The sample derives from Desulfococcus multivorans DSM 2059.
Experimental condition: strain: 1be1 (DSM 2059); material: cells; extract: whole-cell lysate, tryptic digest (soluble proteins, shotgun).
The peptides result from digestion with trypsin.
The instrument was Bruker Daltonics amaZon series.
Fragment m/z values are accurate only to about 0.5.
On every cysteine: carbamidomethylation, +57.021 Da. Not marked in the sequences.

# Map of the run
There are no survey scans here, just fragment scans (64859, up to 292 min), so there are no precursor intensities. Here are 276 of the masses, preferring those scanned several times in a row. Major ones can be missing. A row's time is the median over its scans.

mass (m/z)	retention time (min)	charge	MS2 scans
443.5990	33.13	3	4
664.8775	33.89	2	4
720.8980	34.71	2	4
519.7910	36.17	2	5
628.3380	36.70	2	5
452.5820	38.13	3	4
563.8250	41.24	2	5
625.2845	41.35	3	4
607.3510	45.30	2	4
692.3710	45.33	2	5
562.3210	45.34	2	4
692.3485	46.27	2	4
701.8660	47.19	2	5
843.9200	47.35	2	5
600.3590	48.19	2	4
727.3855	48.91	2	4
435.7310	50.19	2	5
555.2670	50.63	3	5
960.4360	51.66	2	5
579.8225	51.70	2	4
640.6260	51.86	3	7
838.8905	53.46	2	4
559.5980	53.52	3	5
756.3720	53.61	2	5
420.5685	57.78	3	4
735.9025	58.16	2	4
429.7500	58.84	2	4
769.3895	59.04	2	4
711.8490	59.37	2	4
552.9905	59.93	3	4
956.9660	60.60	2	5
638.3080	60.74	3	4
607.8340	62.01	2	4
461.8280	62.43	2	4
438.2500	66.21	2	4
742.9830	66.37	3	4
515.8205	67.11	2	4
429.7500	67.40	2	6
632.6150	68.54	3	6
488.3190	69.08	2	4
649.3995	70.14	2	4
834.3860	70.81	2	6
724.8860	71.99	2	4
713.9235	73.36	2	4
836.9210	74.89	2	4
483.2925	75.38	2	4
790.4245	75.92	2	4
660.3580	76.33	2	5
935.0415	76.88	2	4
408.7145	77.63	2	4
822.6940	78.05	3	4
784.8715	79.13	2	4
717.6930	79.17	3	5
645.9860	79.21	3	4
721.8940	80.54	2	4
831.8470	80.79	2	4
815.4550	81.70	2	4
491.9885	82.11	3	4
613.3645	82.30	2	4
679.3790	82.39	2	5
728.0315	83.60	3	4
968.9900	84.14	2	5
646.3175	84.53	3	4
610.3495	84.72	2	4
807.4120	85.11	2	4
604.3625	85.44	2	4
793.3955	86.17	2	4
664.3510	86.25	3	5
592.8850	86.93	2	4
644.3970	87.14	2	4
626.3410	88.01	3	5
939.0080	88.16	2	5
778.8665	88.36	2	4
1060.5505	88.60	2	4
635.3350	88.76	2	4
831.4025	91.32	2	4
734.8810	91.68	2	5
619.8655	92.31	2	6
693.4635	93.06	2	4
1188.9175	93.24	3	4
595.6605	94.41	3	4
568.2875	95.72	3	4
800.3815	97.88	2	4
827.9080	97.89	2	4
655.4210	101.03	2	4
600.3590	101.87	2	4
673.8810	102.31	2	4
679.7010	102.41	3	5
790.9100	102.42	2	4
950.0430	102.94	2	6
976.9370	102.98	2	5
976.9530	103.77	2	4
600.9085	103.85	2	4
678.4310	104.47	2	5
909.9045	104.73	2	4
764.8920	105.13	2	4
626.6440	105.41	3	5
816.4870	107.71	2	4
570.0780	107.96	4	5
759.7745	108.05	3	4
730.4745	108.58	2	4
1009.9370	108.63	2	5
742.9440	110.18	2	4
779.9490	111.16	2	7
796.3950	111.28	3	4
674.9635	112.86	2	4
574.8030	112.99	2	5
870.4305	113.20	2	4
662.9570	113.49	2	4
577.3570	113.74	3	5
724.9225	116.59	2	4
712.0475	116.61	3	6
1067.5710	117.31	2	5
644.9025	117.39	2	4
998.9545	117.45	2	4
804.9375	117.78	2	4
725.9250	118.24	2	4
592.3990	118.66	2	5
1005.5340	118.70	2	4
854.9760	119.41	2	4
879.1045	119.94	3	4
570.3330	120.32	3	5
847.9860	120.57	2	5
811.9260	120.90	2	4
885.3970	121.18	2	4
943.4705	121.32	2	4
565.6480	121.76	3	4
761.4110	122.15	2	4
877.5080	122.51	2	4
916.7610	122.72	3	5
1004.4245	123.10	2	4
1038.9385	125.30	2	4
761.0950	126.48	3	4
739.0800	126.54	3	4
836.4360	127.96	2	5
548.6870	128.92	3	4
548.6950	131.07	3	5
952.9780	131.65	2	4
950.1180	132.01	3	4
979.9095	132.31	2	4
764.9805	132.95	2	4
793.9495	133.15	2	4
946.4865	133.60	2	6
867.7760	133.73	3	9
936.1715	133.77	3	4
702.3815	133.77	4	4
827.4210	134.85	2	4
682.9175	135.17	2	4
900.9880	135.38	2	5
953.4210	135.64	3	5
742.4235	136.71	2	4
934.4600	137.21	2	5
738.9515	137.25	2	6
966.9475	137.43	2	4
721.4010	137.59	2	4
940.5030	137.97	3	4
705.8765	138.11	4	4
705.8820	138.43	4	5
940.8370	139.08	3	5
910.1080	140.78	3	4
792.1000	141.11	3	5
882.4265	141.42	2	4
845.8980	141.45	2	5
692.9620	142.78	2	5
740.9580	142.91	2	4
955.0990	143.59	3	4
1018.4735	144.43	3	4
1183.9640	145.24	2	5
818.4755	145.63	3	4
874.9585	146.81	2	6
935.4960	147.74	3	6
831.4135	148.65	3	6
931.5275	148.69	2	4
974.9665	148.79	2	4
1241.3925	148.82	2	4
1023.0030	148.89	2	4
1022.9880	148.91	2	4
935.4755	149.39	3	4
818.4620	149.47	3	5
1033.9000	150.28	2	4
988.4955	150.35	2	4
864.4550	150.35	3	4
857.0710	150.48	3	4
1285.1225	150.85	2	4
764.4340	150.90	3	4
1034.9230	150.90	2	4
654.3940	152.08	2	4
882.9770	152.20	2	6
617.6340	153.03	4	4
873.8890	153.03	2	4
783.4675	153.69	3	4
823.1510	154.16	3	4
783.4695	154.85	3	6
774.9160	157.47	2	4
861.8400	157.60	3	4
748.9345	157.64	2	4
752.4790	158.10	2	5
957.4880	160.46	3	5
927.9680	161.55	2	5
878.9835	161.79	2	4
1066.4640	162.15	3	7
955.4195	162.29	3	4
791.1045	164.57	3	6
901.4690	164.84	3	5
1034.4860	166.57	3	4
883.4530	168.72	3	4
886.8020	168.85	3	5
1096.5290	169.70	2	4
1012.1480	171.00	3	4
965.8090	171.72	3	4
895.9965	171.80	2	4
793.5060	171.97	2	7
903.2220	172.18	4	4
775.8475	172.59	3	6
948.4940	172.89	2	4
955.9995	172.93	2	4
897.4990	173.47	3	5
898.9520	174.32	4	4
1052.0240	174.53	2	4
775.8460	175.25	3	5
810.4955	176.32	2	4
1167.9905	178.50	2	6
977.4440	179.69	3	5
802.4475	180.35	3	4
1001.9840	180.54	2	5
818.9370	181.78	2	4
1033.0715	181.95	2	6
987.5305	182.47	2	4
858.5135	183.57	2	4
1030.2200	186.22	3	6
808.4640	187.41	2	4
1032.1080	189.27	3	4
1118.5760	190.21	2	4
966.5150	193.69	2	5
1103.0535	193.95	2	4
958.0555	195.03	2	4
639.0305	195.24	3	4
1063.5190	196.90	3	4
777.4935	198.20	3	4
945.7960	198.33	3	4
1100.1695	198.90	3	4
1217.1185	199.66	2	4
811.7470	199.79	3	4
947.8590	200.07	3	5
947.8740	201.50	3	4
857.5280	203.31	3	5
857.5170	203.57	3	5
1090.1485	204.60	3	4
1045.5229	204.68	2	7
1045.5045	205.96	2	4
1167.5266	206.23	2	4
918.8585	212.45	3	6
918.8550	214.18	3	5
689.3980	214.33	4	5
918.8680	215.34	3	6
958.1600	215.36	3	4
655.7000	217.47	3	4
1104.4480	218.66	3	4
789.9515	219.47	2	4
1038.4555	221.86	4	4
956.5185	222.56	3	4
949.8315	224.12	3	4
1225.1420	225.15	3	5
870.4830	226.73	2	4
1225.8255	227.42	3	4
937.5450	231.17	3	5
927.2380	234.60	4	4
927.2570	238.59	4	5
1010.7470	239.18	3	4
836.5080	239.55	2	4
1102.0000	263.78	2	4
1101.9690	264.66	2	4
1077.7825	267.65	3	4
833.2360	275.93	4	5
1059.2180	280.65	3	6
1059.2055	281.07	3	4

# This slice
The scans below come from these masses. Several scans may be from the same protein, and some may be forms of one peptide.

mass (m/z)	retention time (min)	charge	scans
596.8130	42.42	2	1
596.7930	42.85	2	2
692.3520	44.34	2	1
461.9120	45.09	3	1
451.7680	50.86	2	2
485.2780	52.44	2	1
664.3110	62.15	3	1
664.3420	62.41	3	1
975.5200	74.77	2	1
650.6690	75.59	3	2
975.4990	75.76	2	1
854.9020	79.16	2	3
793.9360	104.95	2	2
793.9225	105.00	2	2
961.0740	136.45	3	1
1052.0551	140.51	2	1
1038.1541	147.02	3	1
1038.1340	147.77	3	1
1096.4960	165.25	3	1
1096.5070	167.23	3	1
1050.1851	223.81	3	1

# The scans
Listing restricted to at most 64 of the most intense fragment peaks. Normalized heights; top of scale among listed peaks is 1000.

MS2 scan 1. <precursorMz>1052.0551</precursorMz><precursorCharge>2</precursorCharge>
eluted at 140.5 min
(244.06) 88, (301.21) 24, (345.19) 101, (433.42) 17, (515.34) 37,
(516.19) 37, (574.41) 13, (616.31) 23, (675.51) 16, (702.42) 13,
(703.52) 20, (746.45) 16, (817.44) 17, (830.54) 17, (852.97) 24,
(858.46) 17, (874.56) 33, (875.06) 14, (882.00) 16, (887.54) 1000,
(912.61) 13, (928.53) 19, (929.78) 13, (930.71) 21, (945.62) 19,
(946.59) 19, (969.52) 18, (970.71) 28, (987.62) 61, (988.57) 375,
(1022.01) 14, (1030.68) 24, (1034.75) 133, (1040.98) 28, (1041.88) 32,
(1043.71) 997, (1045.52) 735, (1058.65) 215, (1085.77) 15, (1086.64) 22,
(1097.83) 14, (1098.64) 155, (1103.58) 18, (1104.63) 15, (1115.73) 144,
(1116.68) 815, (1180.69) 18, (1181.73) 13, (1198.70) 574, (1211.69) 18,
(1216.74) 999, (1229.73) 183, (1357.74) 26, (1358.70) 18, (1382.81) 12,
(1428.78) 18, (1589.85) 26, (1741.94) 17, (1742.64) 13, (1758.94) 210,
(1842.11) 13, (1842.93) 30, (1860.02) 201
Potential peptides:
#1 LGDIYLAQIAGTPSSTGLTPK: very high, 99%
Marked peaks: 887.54 y9+, 1216.74 b12+, 1116.68 y12+, 1045.52 y11+, 1198.70 b12-H2O+, 988.57 y10+, 1058.65 b10+, 1758.94 b18+, 1860.02 b19+, 1229.73 y13+, 1098.64 b11-NH3+ or y12-H2O+, 1115.73 b11+, 345.19 y3+, 244.06 y2+, 987.62 b9+, 515.34 y5+, 874.56 b8+, 1842.93 b19-NH3+, 1357.74 y14+, 1030.68 a10+, 852.97 y17++, 616.31 y6+, 1358.70 y14+ 13C, 746.45 b7+, 1382.81 b14-H2O+

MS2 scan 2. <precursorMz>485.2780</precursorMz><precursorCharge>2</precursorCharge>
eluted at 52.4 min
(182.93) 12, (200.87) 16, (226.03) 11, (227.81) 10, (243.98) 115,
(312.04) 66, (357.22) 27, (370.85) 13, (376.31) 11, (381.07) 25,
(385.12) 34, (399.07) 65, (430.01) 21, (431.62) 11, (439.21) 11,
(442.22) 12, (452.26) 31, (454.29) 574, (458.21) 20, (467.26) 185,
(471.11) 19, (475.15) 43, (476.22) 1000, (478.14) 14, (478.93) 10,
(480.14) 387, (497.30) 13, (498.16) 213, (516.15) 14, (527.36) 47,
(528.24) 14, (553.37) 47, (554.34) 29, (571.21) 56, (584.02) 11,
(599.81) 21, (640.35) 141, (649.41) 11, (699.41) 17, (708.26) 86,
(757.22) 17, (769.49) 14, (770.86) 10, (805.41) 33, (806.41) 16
Potential peptides:
#1 EAESVPLPK: high, 95%
Marked peaks: 476.22 parent-H2O++, 454.29 y4+, 498.16 b5-H2O+, 640.35 y6+, 243.98 y2+, 708.26 b7-H2O+, 312.04 b3-H2O+, 399.07 b4-H2O+, 553.37 y5+, 385.12 y7++, 805.41 b8-H2O+, 357.22 y3+, 806.41 b8-H2O+ 13C

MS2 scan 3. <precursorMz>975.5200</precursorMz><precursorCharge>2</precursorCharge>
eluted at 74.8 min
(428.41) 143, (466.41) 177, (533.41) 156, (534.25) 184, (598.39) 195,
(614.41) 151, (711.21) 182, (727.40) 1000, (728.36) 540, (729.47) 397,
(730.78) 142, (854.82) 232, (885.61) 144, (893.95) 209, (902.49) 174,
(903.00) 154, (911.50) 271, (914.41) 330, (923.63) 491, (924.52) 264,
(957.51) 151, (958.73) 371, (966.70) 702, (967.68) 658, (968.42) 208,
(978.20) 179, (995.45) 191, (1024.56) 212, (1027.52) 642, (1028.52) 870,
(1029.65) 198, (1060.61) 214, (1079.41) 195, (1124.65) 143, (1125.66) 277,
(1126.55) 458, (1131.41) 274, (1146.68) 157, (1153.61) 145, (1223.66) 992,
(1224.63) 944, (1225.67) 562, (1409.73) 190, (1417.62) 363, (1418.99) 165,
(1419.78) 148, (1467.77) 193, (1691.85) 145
Potential peptides:
#1 IKELGGEPVTTYEGTVEK: very high, 99%
Marked peaks: 727.40 b7+, 1223.66 y11+, 1224.63 y11+ 13C, 966.70 parent-H2O++, 1027.52 y9+, 728.36 b7+ 13C, 923.63 b9+, 1126.55 y10+, 1417.62 b13+, 1125.66 b11+, 924.52 b9+ 13C, 1024.56 b10+, 598.39 b6+, 1409.73 y13+, 466.41 b4-H2O+, 902.49 b17++, 533.41 y5+, 1691.85 y16-NH3+

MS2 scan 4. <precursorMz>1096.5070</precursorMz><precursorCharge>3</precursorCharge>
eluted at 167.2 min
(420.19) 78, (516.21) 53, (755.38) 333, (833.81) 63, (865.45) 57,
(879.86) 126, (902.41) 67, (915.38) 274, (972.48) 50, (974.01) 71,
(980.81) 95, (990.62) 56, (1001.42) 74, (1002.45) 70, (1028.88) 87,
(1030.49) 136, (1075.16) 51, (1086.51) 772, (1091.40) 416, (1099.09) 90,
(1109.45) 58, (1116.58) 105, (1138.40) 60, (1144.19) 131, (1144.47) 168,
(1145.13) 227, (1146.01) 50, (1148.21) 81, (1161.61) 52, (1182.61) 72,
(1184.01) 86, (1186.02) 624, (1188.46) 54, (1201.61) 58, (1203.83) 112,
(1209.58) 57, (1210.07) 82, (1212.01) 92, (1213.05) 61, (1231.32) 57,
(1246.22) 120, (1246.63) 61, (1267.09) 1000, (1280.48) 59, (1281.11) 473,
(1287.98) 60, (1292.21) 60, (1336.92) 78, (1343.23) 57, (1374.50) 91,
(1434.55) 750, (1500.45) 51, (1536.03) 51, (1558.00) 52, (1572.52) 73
Potential peptides:
#1 GMELLAIHQYMNQHYNLDDMDYGDMAAK: very high, 99%
Marked peaks: 1267.09 b21++, 1086.51 b18++, 1434.55 b24++, 755.38 y7+, 915.38 b15++, 1144.47 b19++, 879.86 y15++, 1116.58 y10+, 1212.01 y20++, 1028.88 b17++, 1148.21 y19++, 1336.92 y22++, 420.19 y4+, 1001.42 y9+, 833.81 b14++, 1280.48 y21++, 1231.32 y11+, 865.45 b8+, 1209.58 b20++, 1500.45 b25++, 972.48 b16++

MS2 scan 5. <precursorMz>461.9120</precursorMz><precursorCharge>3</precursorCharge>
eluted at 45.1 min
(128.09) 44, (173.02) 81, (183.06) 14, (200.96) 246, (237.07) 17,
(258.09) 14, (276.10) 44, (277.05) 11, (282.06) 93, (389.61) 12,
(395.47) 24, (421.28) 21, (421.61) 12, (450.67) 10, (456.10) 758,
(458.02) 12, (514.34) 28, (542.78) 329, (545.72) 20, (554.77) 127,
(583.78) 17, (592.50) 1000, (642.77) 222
Potential peptides:
#1 VTVGSVAHPMEEK: very high, 99%
Marked peaks: 592.50 y11++, 456.10 parent-H2O+++, 542.78 y10++, 200.96 b2+, 642.77 y12++, 554.77 b11++, 282.06 b3-H2O+, 173.02 a2+, 276.10 y2+, 514.34 y9++, 395.47 y11+++, 421.28 y7++, 545.72 b11-H2O++

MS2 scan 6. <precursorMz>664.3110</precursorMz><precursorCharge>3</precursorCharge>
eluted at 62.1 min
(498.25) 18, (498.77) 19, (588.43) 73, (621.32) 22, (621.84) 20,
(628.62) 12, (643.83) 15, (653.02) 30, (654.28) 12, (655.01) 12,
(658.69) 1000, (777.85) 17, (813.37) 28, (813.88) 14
Potential peptides:
#1 EVHACCTHPVLSGPAISR: low, 60%
Marked peaks: 658.69 parent-H2O+++, 588.43 y16+++, 653.02 b11++, 813.37 y15++, 621.32 y17+++

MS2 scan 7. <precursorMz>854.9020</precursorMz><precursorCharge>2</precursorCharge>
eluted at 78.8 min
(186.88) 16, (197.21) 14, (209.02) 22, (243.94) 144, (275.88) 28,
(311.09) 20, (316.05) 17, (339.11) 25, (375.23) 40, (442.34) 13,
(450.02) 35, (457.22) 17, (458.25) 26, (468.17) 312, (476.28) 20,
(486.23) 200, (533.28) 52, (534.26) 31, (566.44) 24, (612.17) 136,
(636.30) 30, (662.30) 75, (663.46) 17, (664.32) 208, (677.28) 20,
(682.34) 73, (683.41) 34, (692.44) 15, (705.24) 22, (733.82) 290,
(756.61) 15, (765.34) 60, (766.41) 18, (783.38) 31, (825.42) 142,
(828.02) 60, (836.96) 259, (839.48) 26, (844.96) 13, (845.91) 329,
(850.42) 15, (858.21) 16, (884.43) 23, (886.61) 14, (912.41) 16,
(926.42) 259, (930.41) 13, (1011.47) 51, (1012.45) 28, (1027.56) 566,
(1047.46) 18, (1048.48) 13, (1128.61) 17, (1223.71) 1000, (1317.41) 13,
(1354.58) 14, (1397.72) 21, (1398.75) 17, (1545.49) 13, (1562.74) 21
Against scan 3, this peptide measures about 241.24 Da lighter. Shared peaks include scan 3's y5+, y9+ and y11+. Moved by the same mass: scan 3's b7+ to 486.23 (b5+ here), b9+ to 682.34 (b7+ here), b10+ to 783.38 (b8+ here), b11+ to 884.43 (b9+ here).
Potential peptides:
#1 ELGGEPVTTYEGTVEK: very high, 99%
Marked peaks: 1223.71 y11+, 1027.56 y9+, 845.91 parent-H2O++, 468.17 b5-H2O+, 733.82 y14++, 926.42 y8+, 664.32 b7-H2O+, 486.23 b5+, 825.42 y7+, 612.17 y11++, 662.30 y6+, 682.34 b7+, 765.34 b8-H2O+, 533.28 y5+, 375.23 y3+, 683.41 b7+ 13C, 783.38 b8+, 339.11 b4-H2O+, 884.43 b9+, 705.24 y13++, 476.28 y4+, 1047.46 b10+, 663.46 y6+ 13C, 1048.48 b10+ 13C

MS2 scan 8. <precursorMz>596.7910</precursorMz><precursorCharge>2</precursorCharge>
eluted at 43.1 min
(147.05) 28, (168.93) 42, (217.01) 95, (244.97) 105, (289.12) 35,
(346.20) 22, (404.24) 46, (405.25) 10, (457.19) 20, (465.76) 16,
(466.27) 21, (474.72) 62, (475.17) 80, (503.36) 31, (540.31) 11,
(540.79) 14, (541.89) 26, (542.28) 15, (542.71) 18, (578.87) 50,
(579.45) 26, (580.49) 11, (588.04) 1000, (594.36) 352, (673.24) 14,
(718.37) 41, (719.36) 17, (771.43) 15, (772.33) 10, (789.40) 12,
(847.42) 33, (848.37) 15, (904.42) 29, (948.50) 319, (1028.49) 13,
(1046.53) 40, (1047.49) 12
Potential peptides:
#1 LMTENTVDAAK: very high, 99%
Marked peaks: 588.04 parent-H2O++, 948.50 y9+, 244.97 b2+, 217.01 a2+, 475.17 b4+, 474.72 y9++, 404.24 y4+, 718.37 y7+, 1046.53 b10+, 289.12 y3+, 847.42 y8+, 503.36 y5+, 904.42 b8+, 147.05 y1+, 346.20 b3+, 457.19 b4-H2O+, 719.36 y7+ 13C, 771.43 b7-H2O+, 848.37 y8+ 13C, 1028.49 b10-H2O+, 1047.49 b10+ 13C, 789.40 b7+, 405.25 y4+ 13C

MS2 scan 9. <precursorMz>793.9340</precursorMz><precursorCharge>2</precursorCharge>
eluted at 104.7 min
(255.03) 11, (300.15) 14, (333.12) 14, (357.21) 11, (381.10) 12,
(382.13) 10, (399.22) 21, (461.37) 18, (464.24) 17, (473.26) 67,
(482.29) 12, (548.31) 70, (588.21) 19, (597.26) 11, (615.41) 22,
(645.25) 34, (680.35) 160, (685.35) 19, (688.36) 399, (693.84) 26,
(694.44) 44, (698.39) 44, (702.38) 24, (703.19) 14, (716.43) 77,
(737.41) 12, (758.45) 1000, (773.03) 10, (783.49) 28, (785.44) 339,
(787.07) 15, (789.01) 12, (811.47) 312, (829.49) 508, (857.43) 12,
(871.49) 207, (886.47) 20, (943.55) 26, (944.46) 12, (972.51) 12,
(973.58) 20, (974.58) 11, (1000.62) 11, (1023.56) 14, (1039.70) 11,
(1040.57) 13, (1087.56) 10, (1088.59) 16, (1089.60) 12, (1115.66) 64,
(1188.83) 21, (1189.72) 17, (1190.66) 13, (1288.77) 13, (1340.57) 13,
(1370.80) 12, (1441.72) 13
Potential peptides:
#1 SIVVTDTIPLSQDAK: very high, 99%
Marked peaks: 758.45 y7+, 829.49 b8+, 811.47 b8-H2O+, 871.49 y8+, 716.43 b7+, 548.31 y5+, 698.39 b7-H2O+, 693.84 y13++, 615.41 b6+, 1188.83 y11+, 399.22 b4+, 1189.72 y11+ 13C

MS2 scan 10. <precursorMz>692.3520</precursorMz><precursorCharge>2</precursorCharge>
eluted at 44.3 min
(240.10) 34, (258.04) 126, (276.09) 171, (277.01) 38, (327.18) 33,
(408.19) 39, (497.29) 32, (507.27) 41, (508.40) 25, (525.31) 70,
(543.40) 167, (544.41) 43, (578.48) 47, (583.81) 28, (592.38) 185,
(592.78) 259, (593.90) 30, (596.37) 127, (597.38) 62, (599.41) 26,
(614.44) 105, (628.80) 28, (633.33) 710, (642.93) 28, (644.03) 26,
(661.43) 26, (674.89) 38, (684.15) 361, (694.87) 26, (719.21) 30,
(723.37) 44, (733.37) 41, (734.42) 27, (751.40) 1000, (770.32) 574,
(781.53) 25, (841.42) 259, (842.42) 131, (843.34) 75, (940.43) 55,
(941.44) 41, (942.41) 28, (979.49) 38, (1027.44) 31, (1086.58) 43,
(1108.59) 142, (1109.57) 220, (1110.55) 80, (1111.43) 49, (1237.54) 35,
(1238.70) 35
Same neutral mass as scan 5, in a different charge state. The peaks in common include scan 5's y2+, y11++ and y12++.
Potential peptides:
#1 VTVGSVAHPMEEK: very high, 99%
Marked peaks: 751.40 b8+, 633.33 y5+, 770.32 y6+, 592.78 y11++, 841.42 y7+, 276.09 y2+, 543.40 b6+, 1108.59 b11+, 842.42 y7+ 13C, 596.37 b7-H2O+, 258.04 y2-H2O+, 614.44 b7+, 525.31 b6-H2O+, 597.38 b7-H2O+ 13C, 940.43 y8+, 544.41 b6+ 13C, 733.37 b8-H2O+, 941.44 y8+ 13C, 979.49 b10+, 1237.54 b12+, 1027.44 y9+, 642.93 y12++

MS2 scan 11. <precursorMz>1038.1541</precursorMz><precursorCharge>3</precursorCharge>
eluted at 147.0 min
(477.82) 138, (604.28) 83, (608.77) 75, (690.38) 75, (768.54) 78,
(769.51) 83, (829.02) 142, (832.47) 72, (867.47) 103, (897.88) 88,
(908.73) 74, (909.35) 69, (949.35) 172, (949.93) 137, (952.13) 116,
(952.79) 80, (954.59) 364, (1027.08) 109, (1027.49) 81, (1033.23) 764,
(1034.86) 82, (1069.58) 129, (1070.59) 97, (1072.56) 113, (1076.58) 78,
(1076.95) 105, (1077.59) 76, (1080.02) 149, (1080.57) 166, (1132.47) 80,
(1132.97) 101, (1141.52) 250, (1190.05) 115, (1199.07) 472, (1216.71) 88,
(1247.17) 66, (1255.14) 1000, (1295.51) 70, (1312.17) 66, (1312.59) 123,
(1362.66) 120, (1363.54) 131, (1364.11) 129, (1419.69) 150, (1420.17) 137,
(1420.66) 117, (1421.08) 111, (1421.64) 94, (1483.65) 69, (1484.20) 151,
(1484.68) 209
Potential peptides:
#1 LFETIIDEEQTHYNYFDSVNEHIQK: very high, 99%
Marked peaks: 1255.14 y20++, 954.59 y8+, 949.35 b15++, 1419.69 b23++, 1080.02 b17++, 829.02 y13++, 477.82 y8++, 1363.54 b22++, 1069.58 y9+, 1072.56 b9-H2O+, 1076.95 y17++, 867.47 y7+ or b14++, 1070.59 y9+ 13C, 1216.71 y10+, 897.88 y14++, 604.28 b5+, 768.54 y6+, 690.38 y11++, 608.77 y10++, 908.73 y22+++, 832.47 b7+, 909.35 b22+++, 1483.65 b24++

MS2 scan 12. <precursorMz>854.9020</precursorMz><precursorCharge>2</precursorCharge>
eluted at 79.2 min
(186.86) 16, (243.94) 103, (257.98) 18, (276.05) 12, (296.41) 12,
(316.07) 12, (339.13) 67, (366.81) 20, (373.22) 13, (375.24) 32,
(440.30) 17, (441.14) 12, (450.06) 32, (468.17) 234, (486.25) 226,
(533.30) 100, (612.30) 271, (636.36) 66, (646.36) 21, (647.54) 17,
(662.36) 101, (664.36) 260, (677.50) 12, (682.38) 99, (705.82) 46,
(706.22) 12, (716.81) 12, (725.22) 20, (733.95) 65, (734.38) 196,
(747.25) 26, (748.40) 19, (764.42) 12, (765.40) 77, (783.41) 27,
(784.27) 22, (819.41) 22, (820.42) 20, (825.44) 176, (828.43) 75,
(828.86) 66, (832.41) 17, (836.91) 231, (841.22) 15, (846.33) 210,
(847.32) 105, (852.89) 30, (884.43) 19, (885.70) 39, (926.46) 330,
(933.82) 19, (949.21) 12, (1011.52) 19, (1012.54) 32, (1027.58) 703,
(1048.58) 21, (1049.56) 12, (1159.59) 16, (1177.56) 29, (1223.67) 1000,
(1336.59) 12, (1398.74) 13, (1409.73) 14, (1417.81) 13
Same precursor as scan 7 and at about the same time. The peaks in common include that scan's y5+, y6+, y7+, y8+, y9+, y11+, y11++ and y14++.
Potential peptides:
#1 ELGGEPVTTYEGTVEK: very high, 99%
Marked peaks: 1223.67 y11+, 1027.58 y9+, 926.46 y8+, 612.30 y11++, 664.36 b7-H2O+, 468.17 b5-H2O+, 486.25 b5+, 825.44 y7+, 662.36 y6+, 533.30 y5+, 682.38 b7+, 765.40 b8-H2O+, 339.13 b4-H2O+, 733.95 y14++, 705.82 y13++, 375.24 y3+, 783.41 b8+, 884.43 b9+

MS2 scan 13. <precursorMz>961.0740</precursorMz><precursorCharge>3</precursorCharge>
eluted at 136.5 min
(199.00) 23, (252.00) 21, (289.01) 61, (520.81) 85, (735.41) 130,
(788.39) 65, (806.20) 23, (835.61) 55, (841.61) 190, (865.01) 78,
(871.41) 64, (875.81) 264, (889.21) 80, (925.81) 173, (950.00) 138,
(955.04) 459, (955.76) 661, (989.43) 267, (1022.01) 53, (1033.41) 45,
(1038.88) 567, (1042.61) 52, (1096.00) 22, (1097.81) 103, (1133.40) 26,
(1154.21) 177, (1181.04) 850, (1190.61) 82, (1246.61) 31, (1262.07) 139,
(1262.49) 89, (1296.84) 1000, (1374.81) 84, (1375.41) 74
Potential peptides:
#1 CEACGNIVEVLEGGDGELVCCGKPMK: high, 90%
Marked peaks: 1296.84 y24++, 1181.04 y22++, 1038.88 y19++, 955.04 parent-H2O+++, 989.43 y18++, 875.81 y16++, 1374.81 b12+, 865.01 y24+++, 788.39 b7-NH3+, 1033.41 b9+, 1096.00 y20++

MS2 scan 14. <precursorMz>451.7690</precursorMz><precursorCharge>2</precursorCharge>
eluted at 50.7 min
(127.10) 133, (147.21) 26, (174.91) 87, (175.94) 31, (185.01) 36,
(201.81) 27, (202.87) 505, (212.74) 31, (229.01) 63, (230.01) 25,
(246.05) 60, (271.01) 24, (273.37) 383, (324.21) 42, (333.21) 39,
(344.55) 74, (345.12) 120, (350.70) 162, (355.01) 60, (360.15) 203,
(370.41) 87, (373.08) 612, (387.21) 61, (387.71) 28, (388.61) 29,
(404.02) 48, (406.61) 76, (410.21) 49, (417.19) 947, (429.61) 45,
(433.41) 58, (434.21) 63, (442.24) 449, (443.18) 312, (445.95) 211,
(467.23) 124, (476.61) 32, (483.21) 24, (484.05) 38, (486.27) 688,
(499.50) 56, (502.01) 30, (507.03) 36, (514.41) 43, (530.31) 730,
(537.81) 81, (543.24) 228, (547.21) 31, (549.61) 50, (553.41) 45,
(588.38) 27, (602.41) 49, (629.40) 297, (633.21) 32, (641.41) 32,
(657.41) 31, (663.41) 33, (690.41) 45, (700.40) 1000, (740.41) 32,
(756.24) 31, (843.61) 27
Potential peptides:
#1 AMAVIGNVK: very high, 99%
Marked peaks: 700.40 y7+, 417.19 y4+, 530.31 y5+, 486.27 b5+, 373.08 b4+, 202.87 b2+, 629.40 y6+, 543.24 b6+, 360.15 y3+, 350.70 y7++, 345.12 a4+, 174.91 a2+, 185.01 b2-H2O+, 657.41 b7+, 147.21 y1+

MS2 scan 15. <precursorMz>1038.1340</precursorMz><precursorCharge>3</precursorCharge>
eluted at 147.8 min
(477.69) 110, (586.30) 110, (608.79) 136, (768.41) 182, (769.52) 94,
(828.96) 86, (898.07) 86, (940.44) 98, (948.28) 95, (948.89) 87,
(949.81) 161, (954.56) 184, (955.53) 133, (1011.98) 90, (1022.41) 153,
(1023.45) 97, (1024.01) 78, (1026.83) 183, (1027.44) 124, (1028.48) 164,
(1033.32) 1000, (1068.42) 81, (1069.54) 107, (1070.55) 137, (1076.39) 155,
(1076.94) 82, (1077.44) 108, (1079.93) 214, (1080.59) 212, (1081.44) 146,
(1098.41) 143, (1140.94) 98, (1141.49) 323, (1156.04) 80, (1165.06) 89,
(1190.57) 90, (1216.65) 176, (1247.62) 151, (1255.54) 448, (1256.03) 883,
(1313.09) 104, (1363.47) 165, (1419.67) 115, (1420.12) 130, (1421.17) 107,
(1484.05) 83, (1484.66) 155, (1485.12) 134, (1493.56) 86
Same precursor as scan 11. The peaks in common include that scan's b23++, b24++, y6+, y8+, y9+, y10+, y13++ and y20++.
Potential peptides:
#1 LFETIIDEEQTHYNYFDSVNEHIQK: very high, 99%
Marked peaks: 1255.54 y20++, 1141.49 y18++, 1079.93 b17++, 954.56 y8+, 768.41 y6+, 1216.65 y10+, 1363.47 b22++, 1076.39 y17++, 1022.41 b16++, 955.53 y8+ 13C, 1420.12 b23++, 586.30 b5-H2O+, 1069.54 y9+, 948.28 y15++, 769.52 y6+ 13C, 1011.98 y16++, 948.89 b15++, 828.96 y13++, 1493.56 y12+, 1484.05 b24++

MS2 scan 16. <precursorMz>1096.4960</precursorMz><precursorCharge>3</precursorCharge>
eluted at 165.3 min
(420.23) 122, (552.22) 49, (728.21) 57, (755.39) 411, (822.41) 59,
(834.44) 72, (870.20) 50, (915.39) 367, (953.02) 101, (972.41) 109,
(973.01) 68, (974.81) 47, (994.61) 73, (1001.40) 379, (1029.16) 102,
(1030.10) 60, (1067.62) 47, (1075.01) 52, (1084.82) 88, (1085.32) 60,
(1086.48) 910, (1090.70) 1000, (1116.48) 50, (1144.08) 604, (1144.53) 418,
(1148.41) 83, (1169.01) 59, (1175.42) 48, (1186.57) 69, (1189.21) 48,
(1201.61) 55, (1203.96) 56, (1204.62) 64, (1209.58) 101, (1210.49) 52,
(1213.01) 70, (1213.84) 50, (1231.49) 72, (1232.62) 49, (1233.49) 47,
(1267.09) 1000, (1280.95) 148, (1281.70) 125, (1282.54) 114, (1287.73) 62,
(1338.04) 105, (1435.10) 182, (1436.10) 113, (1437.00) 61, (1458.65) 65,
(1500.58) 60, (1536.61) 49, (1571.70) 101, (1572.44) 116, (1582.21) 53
The same precursor as scan 4, but 2 min earlier. The peaks in common include scan 4's b21++, y4+, y7+, y9+, y10+, y11+, y19++ and y21++.
Potential peptides:
#1 GMELLAIHQYMNQHYNLDDMDYGDMAAK: high, 90%
Marked peaks: 1090.70 parent-H2O+++, 1267.09 b21++, 1086.48 b18++, 1144.08 b19++, 755.39 y7+, 1001.40 y9+, 915.39 b15++, 1435.10 b24++, 1280.95 y21++, 420.23 y4+, 972.41 b16++, 1029.16 b17++, 1209.58 b20++, 1148.41 y19++, 1231.49 y11+, 1458.65 y13+, 1287.73 b11+, 728.21 b7+, 870.20 y8+, 1116.48 y10+, 1232.62 y11+ 13C

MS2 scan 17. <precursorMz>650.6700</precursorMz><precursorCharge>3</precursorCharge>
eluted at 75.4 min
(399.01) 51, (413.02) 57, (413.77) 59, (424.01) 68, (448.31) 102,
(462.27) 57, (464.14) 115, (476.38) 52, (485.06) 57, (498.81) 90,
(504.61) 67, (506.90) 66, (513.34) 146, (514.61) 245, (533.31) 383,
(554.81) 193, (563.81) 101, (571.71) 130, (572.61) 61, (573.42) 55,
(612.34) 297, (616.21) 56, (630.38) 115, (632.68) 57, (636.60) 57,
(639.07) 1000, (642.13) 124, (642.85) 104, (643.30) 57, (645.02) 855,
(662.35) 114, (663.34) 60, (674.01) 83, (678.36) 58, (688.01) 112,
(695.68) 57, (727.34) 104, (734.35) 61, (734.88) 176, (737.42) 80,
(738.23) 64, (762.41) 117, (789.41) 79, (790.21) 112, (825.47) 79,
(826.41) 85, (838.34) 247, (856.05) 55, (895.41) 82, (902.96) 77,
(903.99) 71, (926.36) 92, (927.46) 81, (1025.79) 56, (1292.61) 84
Against scan 7, this peptide measures about 241.20 Da heavier. Shared peaks include that scan's y4+, y5+, y6+, y7+, y8+ and y11++. Moved by the same mass: scan 7's b5+ to 727.34 (b7+ here).
Potential peptides:
#1 IKELGGEPVTTYEGTVEK: very high, 99%
Marked peaks: 533.31 y5+, 612.34 y11++, 838.34 b16++, 514.61 y9++, 662.35 y6+, 790.21 y15++, 727.34 b7+, 563.81 y10++ or b11++, 926.36 y8+, 825.47 y7+, 663.34 y6+ 13C, 462.27 b9++, 476.38 y4+

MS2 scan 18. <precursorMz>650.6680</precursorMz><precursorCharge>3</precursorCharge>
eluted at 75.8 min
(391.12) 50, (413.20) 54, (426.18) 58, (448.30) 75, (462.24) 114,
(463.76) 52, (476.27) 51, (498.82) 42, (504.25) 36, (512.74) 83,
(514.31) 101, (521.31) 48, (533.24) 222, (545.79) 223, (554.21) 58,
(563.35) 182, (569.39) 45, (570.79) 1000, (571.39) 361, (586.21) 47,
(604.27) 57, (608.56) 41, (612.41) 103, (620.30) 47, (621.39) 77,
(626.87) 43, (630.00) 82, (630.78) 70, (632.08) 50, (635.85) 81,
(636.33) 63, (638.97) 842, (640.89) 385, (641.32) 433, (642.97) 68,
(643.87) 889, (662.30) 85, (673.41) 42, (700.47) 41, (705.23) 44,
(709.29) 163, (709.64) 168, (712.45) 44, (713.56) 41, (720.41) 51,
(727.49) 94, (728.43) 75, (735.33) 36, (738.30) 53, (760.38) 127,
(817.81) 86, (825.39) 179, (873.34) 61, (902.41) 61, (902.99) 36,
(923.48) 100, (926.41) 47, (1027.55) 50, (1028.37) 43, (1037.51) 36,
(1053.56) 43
Same precursor as scan 17 and at about the same time. Shared peaks include that scan's b9++, y4+, y5+, y6+, y7+, y8+, y9++ and y11++.
Potential peptides:
#1 IKELGGEPVTTYEGTVEK: very high, 99%
Marked peaks: 533.24 y5+, 563.35 b11++, 825.39 y7+, 709.64 b13++, 462.24 b9++, 612.41 y11++, 514.31 y9++, 923.48 b9+, 727.49 b7+, 662.30 y6+, 512.74 b10++, 635.85 b12-H2O++, 902.41 b17++, 476.27 y4+, 1027.55 y9+, 926.41 y8+

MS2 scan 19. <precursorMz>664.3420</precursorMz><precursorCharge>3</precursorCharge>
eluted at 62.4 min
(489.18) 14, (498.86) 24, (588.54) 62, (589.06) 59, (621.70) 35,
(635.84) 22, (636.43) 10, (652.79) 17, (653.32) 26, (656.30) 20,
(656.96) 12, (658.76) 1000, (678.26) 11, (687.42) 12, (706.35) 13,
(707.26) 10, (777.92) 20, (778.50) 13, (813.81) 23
Potential peptides:
#1 EVHACCTHPVLSGPAISR: low, 60%
Marked peaks: 658.76 parent-H2O+++, 588.54 y16+++, 498.86 y10++

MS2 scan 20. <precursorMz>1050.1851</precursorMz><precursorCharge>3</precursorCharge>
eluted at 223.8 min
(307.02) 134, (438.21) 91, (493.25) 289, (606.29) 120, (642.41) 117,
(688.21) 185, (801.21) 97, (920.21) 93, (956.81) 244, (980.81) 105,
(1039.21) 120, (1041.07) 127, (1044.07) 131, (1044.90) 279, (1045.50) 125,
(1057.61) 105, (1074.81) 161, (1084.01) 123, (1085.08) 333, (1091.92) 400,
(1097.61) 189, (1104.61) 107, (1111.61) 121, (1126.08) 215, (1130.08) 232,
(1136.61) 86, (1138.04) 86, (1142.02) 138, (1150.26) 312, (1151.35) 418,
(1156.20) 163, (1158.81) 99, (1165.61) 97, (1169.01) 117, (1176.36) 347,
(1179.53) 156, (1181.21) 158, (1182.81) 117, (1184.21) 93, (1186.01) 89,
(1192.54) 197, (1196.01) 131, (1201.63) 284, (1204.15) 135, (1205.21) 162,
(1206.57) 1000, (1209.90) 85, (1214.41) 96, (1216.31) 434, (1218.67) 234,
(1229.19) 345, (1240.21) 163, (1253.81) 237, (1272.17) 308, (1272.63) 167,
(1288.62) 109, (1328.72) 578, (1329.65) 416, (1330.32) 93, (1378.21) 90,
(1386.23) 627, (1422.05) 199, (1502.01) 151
Potential peptides:
#1 DVFVVQSTCRPVNDNLVELLLMLDACK: high, 90%
Marked peaks: 1206.57 b21++, 1386.23 b24++, 1328.72 b23++, 1150.26 b20++, 1272.17 b22++, 493.25 y4+, 1422.05 b25++, 1192.54 b10+, 688.21 b6+, 1502.01 b26++, 307.02 y2+, 606.29 y5+

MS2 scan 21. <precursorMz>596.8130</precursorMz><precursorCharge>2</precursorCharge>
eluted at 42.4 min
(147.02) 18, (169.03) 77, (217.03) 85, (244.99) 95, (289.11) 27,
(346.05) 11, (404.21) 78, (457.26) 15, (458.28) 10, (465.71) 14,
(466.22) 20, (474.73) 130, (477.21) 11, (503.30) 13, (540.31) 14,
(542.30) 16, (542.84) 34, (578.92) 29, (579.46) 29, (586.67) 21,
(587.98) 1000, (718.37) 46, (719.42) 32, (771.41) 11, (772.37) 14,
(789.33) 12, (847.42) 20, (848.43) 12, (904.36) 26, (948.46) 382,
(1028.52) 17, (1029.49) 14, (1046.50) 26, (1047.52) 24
The same precursor as scan 8. The peaks in common include scan 8's b7+, b8+, b10+, y3+, y4+, y7+, y9+ and y9++.
Potential peptides:
#1 LMTENTVDAAK: very high, 99%
Marked peaks: 587.98 parent-H2O++, 948.46 y9+, 474.73 y9++, 244.99 b2+, 217.03 a2+, 404.21 y4+, 718.37 y7+, 289.11 y3+, 1046.50 b10+, 904.36 b8+, 772.37 b7-NH3+, 789.33 b7+

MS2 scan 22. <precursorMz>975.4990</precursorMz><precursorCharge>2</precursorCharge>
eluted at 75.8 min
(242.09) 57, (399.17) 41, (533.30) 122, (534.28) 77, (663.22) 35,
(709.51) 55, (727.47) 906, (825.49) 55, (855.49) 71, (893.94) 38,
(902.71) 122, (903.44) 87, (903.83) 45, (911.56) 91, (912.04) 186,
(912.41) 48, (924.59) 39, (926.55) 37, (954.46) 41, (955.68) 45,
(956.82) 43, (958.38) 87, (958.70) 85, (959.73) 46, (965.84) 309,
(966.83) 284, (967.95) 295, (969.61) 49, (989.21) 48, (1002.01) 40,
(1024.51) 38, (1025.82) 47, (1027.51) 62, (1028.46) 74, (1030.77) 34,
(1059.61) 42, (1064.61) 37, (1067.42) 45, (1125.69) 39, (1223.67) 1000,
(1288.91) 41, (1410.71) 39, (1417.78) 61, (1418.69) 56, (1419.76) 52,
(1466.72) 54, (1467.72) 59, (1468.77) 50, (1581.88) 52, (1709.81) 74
The same neutral mass as scan 18, in a different charge state and at about the same time. Shared peaks include that scan's b7+, b17++, y5+, y7+, y8+ and y9+.
Potential peptides:
#1 IKELGGEPVTTYEGTVEK: very high, 99%
Marked peaks: 1223.67 y11+, 727.47 b7+, 533.30 y5+, 902.71 b17++, 1027.51 y9+, 1417.78 b13+, 1467.72 y14+ 13C, 242.09 b2+, 1418.69 b13+ 13C, 709.51 b7-H2O+, 825.49 y7+, 1466.72 y14+, 1125.69 b11+, 1024.51 b10+, 926.55 y8+

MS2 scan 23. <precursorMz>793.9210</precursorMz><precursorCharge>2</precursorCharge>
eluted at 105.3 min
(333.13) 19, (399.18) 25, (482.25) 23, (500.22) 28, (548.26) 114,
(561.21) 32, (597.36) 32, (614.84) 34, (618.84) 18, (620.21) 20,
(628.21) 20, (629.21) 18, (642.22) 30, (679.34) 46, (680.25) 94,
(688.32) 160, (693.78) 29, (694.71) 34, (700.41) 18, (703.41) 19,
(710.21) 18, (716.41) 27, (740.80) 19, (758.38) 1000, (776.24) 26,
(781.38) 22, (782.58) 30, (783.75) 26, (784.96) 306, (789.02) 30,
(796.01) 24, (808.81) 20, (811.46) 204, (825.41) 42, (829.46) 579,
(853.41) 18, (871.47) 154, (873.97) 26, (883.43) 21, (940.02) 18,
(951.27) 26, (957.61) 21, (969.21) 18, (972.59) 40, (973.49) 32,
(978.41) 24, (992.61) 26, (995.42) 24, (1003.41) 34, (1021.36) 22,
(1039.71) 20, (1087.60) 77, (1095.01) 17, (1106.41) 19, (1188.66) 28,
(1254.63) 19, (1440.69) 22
Same precursor as scan 9. Shared peaks include scan 9's b4+, b7+, b8+, y5+, y7+, y8+, y11+ and y13++.
Potential peptides:
#1 SIVVTDTIPLSQDAK: very high, 99%
Marked peaks: 758.38 y7+, 829.46 b8+, 784.96 parent-H2O++, 811.46 b8-H2O+, 688.32 a7+, 871.47 y8+, 548.26 y5+, 1087.60 y10+, 972.59 y9+, 597.36 b6-H2O+, 693.78 y13++, 1188.66 y11+, 500.22 b5+, 716.41 b7+, 399.18 b4+, 482.25 b5-H2O+, 1440.69 b14+, 1039.71 b10+, 1254.63 b12+, 333.13 y3+

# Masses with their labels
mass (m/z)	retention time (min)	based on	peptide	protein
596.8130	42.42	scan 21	LMTENTVDAAK	Desulfoferrodoxin (S7TP31)
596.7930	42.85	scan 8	LMTENTVDAAK	Desulfoferrodoxin (S7TP31)
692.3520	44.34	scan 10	VTVGSVAHPMEEK	Desulfoferrodoxin (S7TP31)
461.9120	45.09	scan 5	VTVGSVAHPMEEK	Desulfoferrodoxin (S7TP31)
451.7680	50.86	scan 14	AMAVIGNVK	prs
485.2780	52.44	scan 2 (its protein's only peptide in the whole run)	EAESVPLPK	DUF1844 domain-containing protein (S7TC24) (rests on one peptide)
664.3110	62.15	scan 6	EVHACCTHPVLSGPAISR (uncertain)	prs, if the peptide is right
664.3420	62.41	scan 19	EVHACCTHPVLSGPAISR (uncertain)	prs, if the peptide is right
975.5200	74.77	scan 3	IKELGGEPVTTYEGTVEK	Bacterioferritin (S7V959)
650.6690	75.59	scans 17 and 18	IKELGGEPVTTYEGTVEK	Bacterioferritin (S7V959)
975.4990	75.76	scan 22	IKELGGEPVTTYEGTVEK	Bacterioferritin (S7V959)
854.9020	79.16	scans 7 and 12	ELGGEPVTTYEGTVEK	Bacterioferritin (S7V959)
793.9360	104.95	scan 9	SIVVTDTIPLSQDAK	prs
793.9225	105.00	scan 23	SIVVTDTIPLSQDAK	prs
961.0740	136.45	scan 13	CEACGNIVEVLEGGDGELVCCGKPMK	Desulfoferrodoxin (S7TP31)
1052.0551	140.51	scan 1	LGDIYLAQIAGTPSSTGLTPK	Bacterioferritin (S7V959)
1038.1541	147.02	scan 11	LFETIIDEEQTHYNYFDSVNEHIQK	Bacterioferritin (S7V959)
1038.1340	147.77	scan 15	LFETIIDEEQTHYNYFDSVNEHIQK	Bacterioferritin (S7V959)
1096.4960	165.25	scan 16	GMELLAIHQYMNQHYNLDDMDYGDMAAK	Bacterioferritin (S7V959)
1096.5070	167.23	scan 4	GMELLAIHQYMNQHYNLDDMDYGDMAAK	Bacterioferritin (S7V959)
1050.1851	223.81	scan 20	DVFVVQSTCRPVNDNLVELLLMLDACK	prs

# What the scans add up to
- Scans 1, 3, 4, 7, 11, 12, 15, 16, 17, 18 and 22: 5 peptides of Bacterioferritin (dsmv_1250, S7V959). These scans cover residues 25-52, 71-88 and 128-173 of its 182 residues.
- Scans 5, 8, 10, 13 and 21: 3 peptides of Desulfoferrodoxin (dsmv_0397, S7TP31). These scans cover residues 10-46 and 62-74 of its 124 residues.
- Scans 9, 14, 20 and 23: 3 peptides of Ribose-phosphate pyrophosphokinase (prs, S7UPD3). These scans cover residues 53-79, 204-212 and 268-282 of its 314 residues. Scans 6 and 19 may belong here too.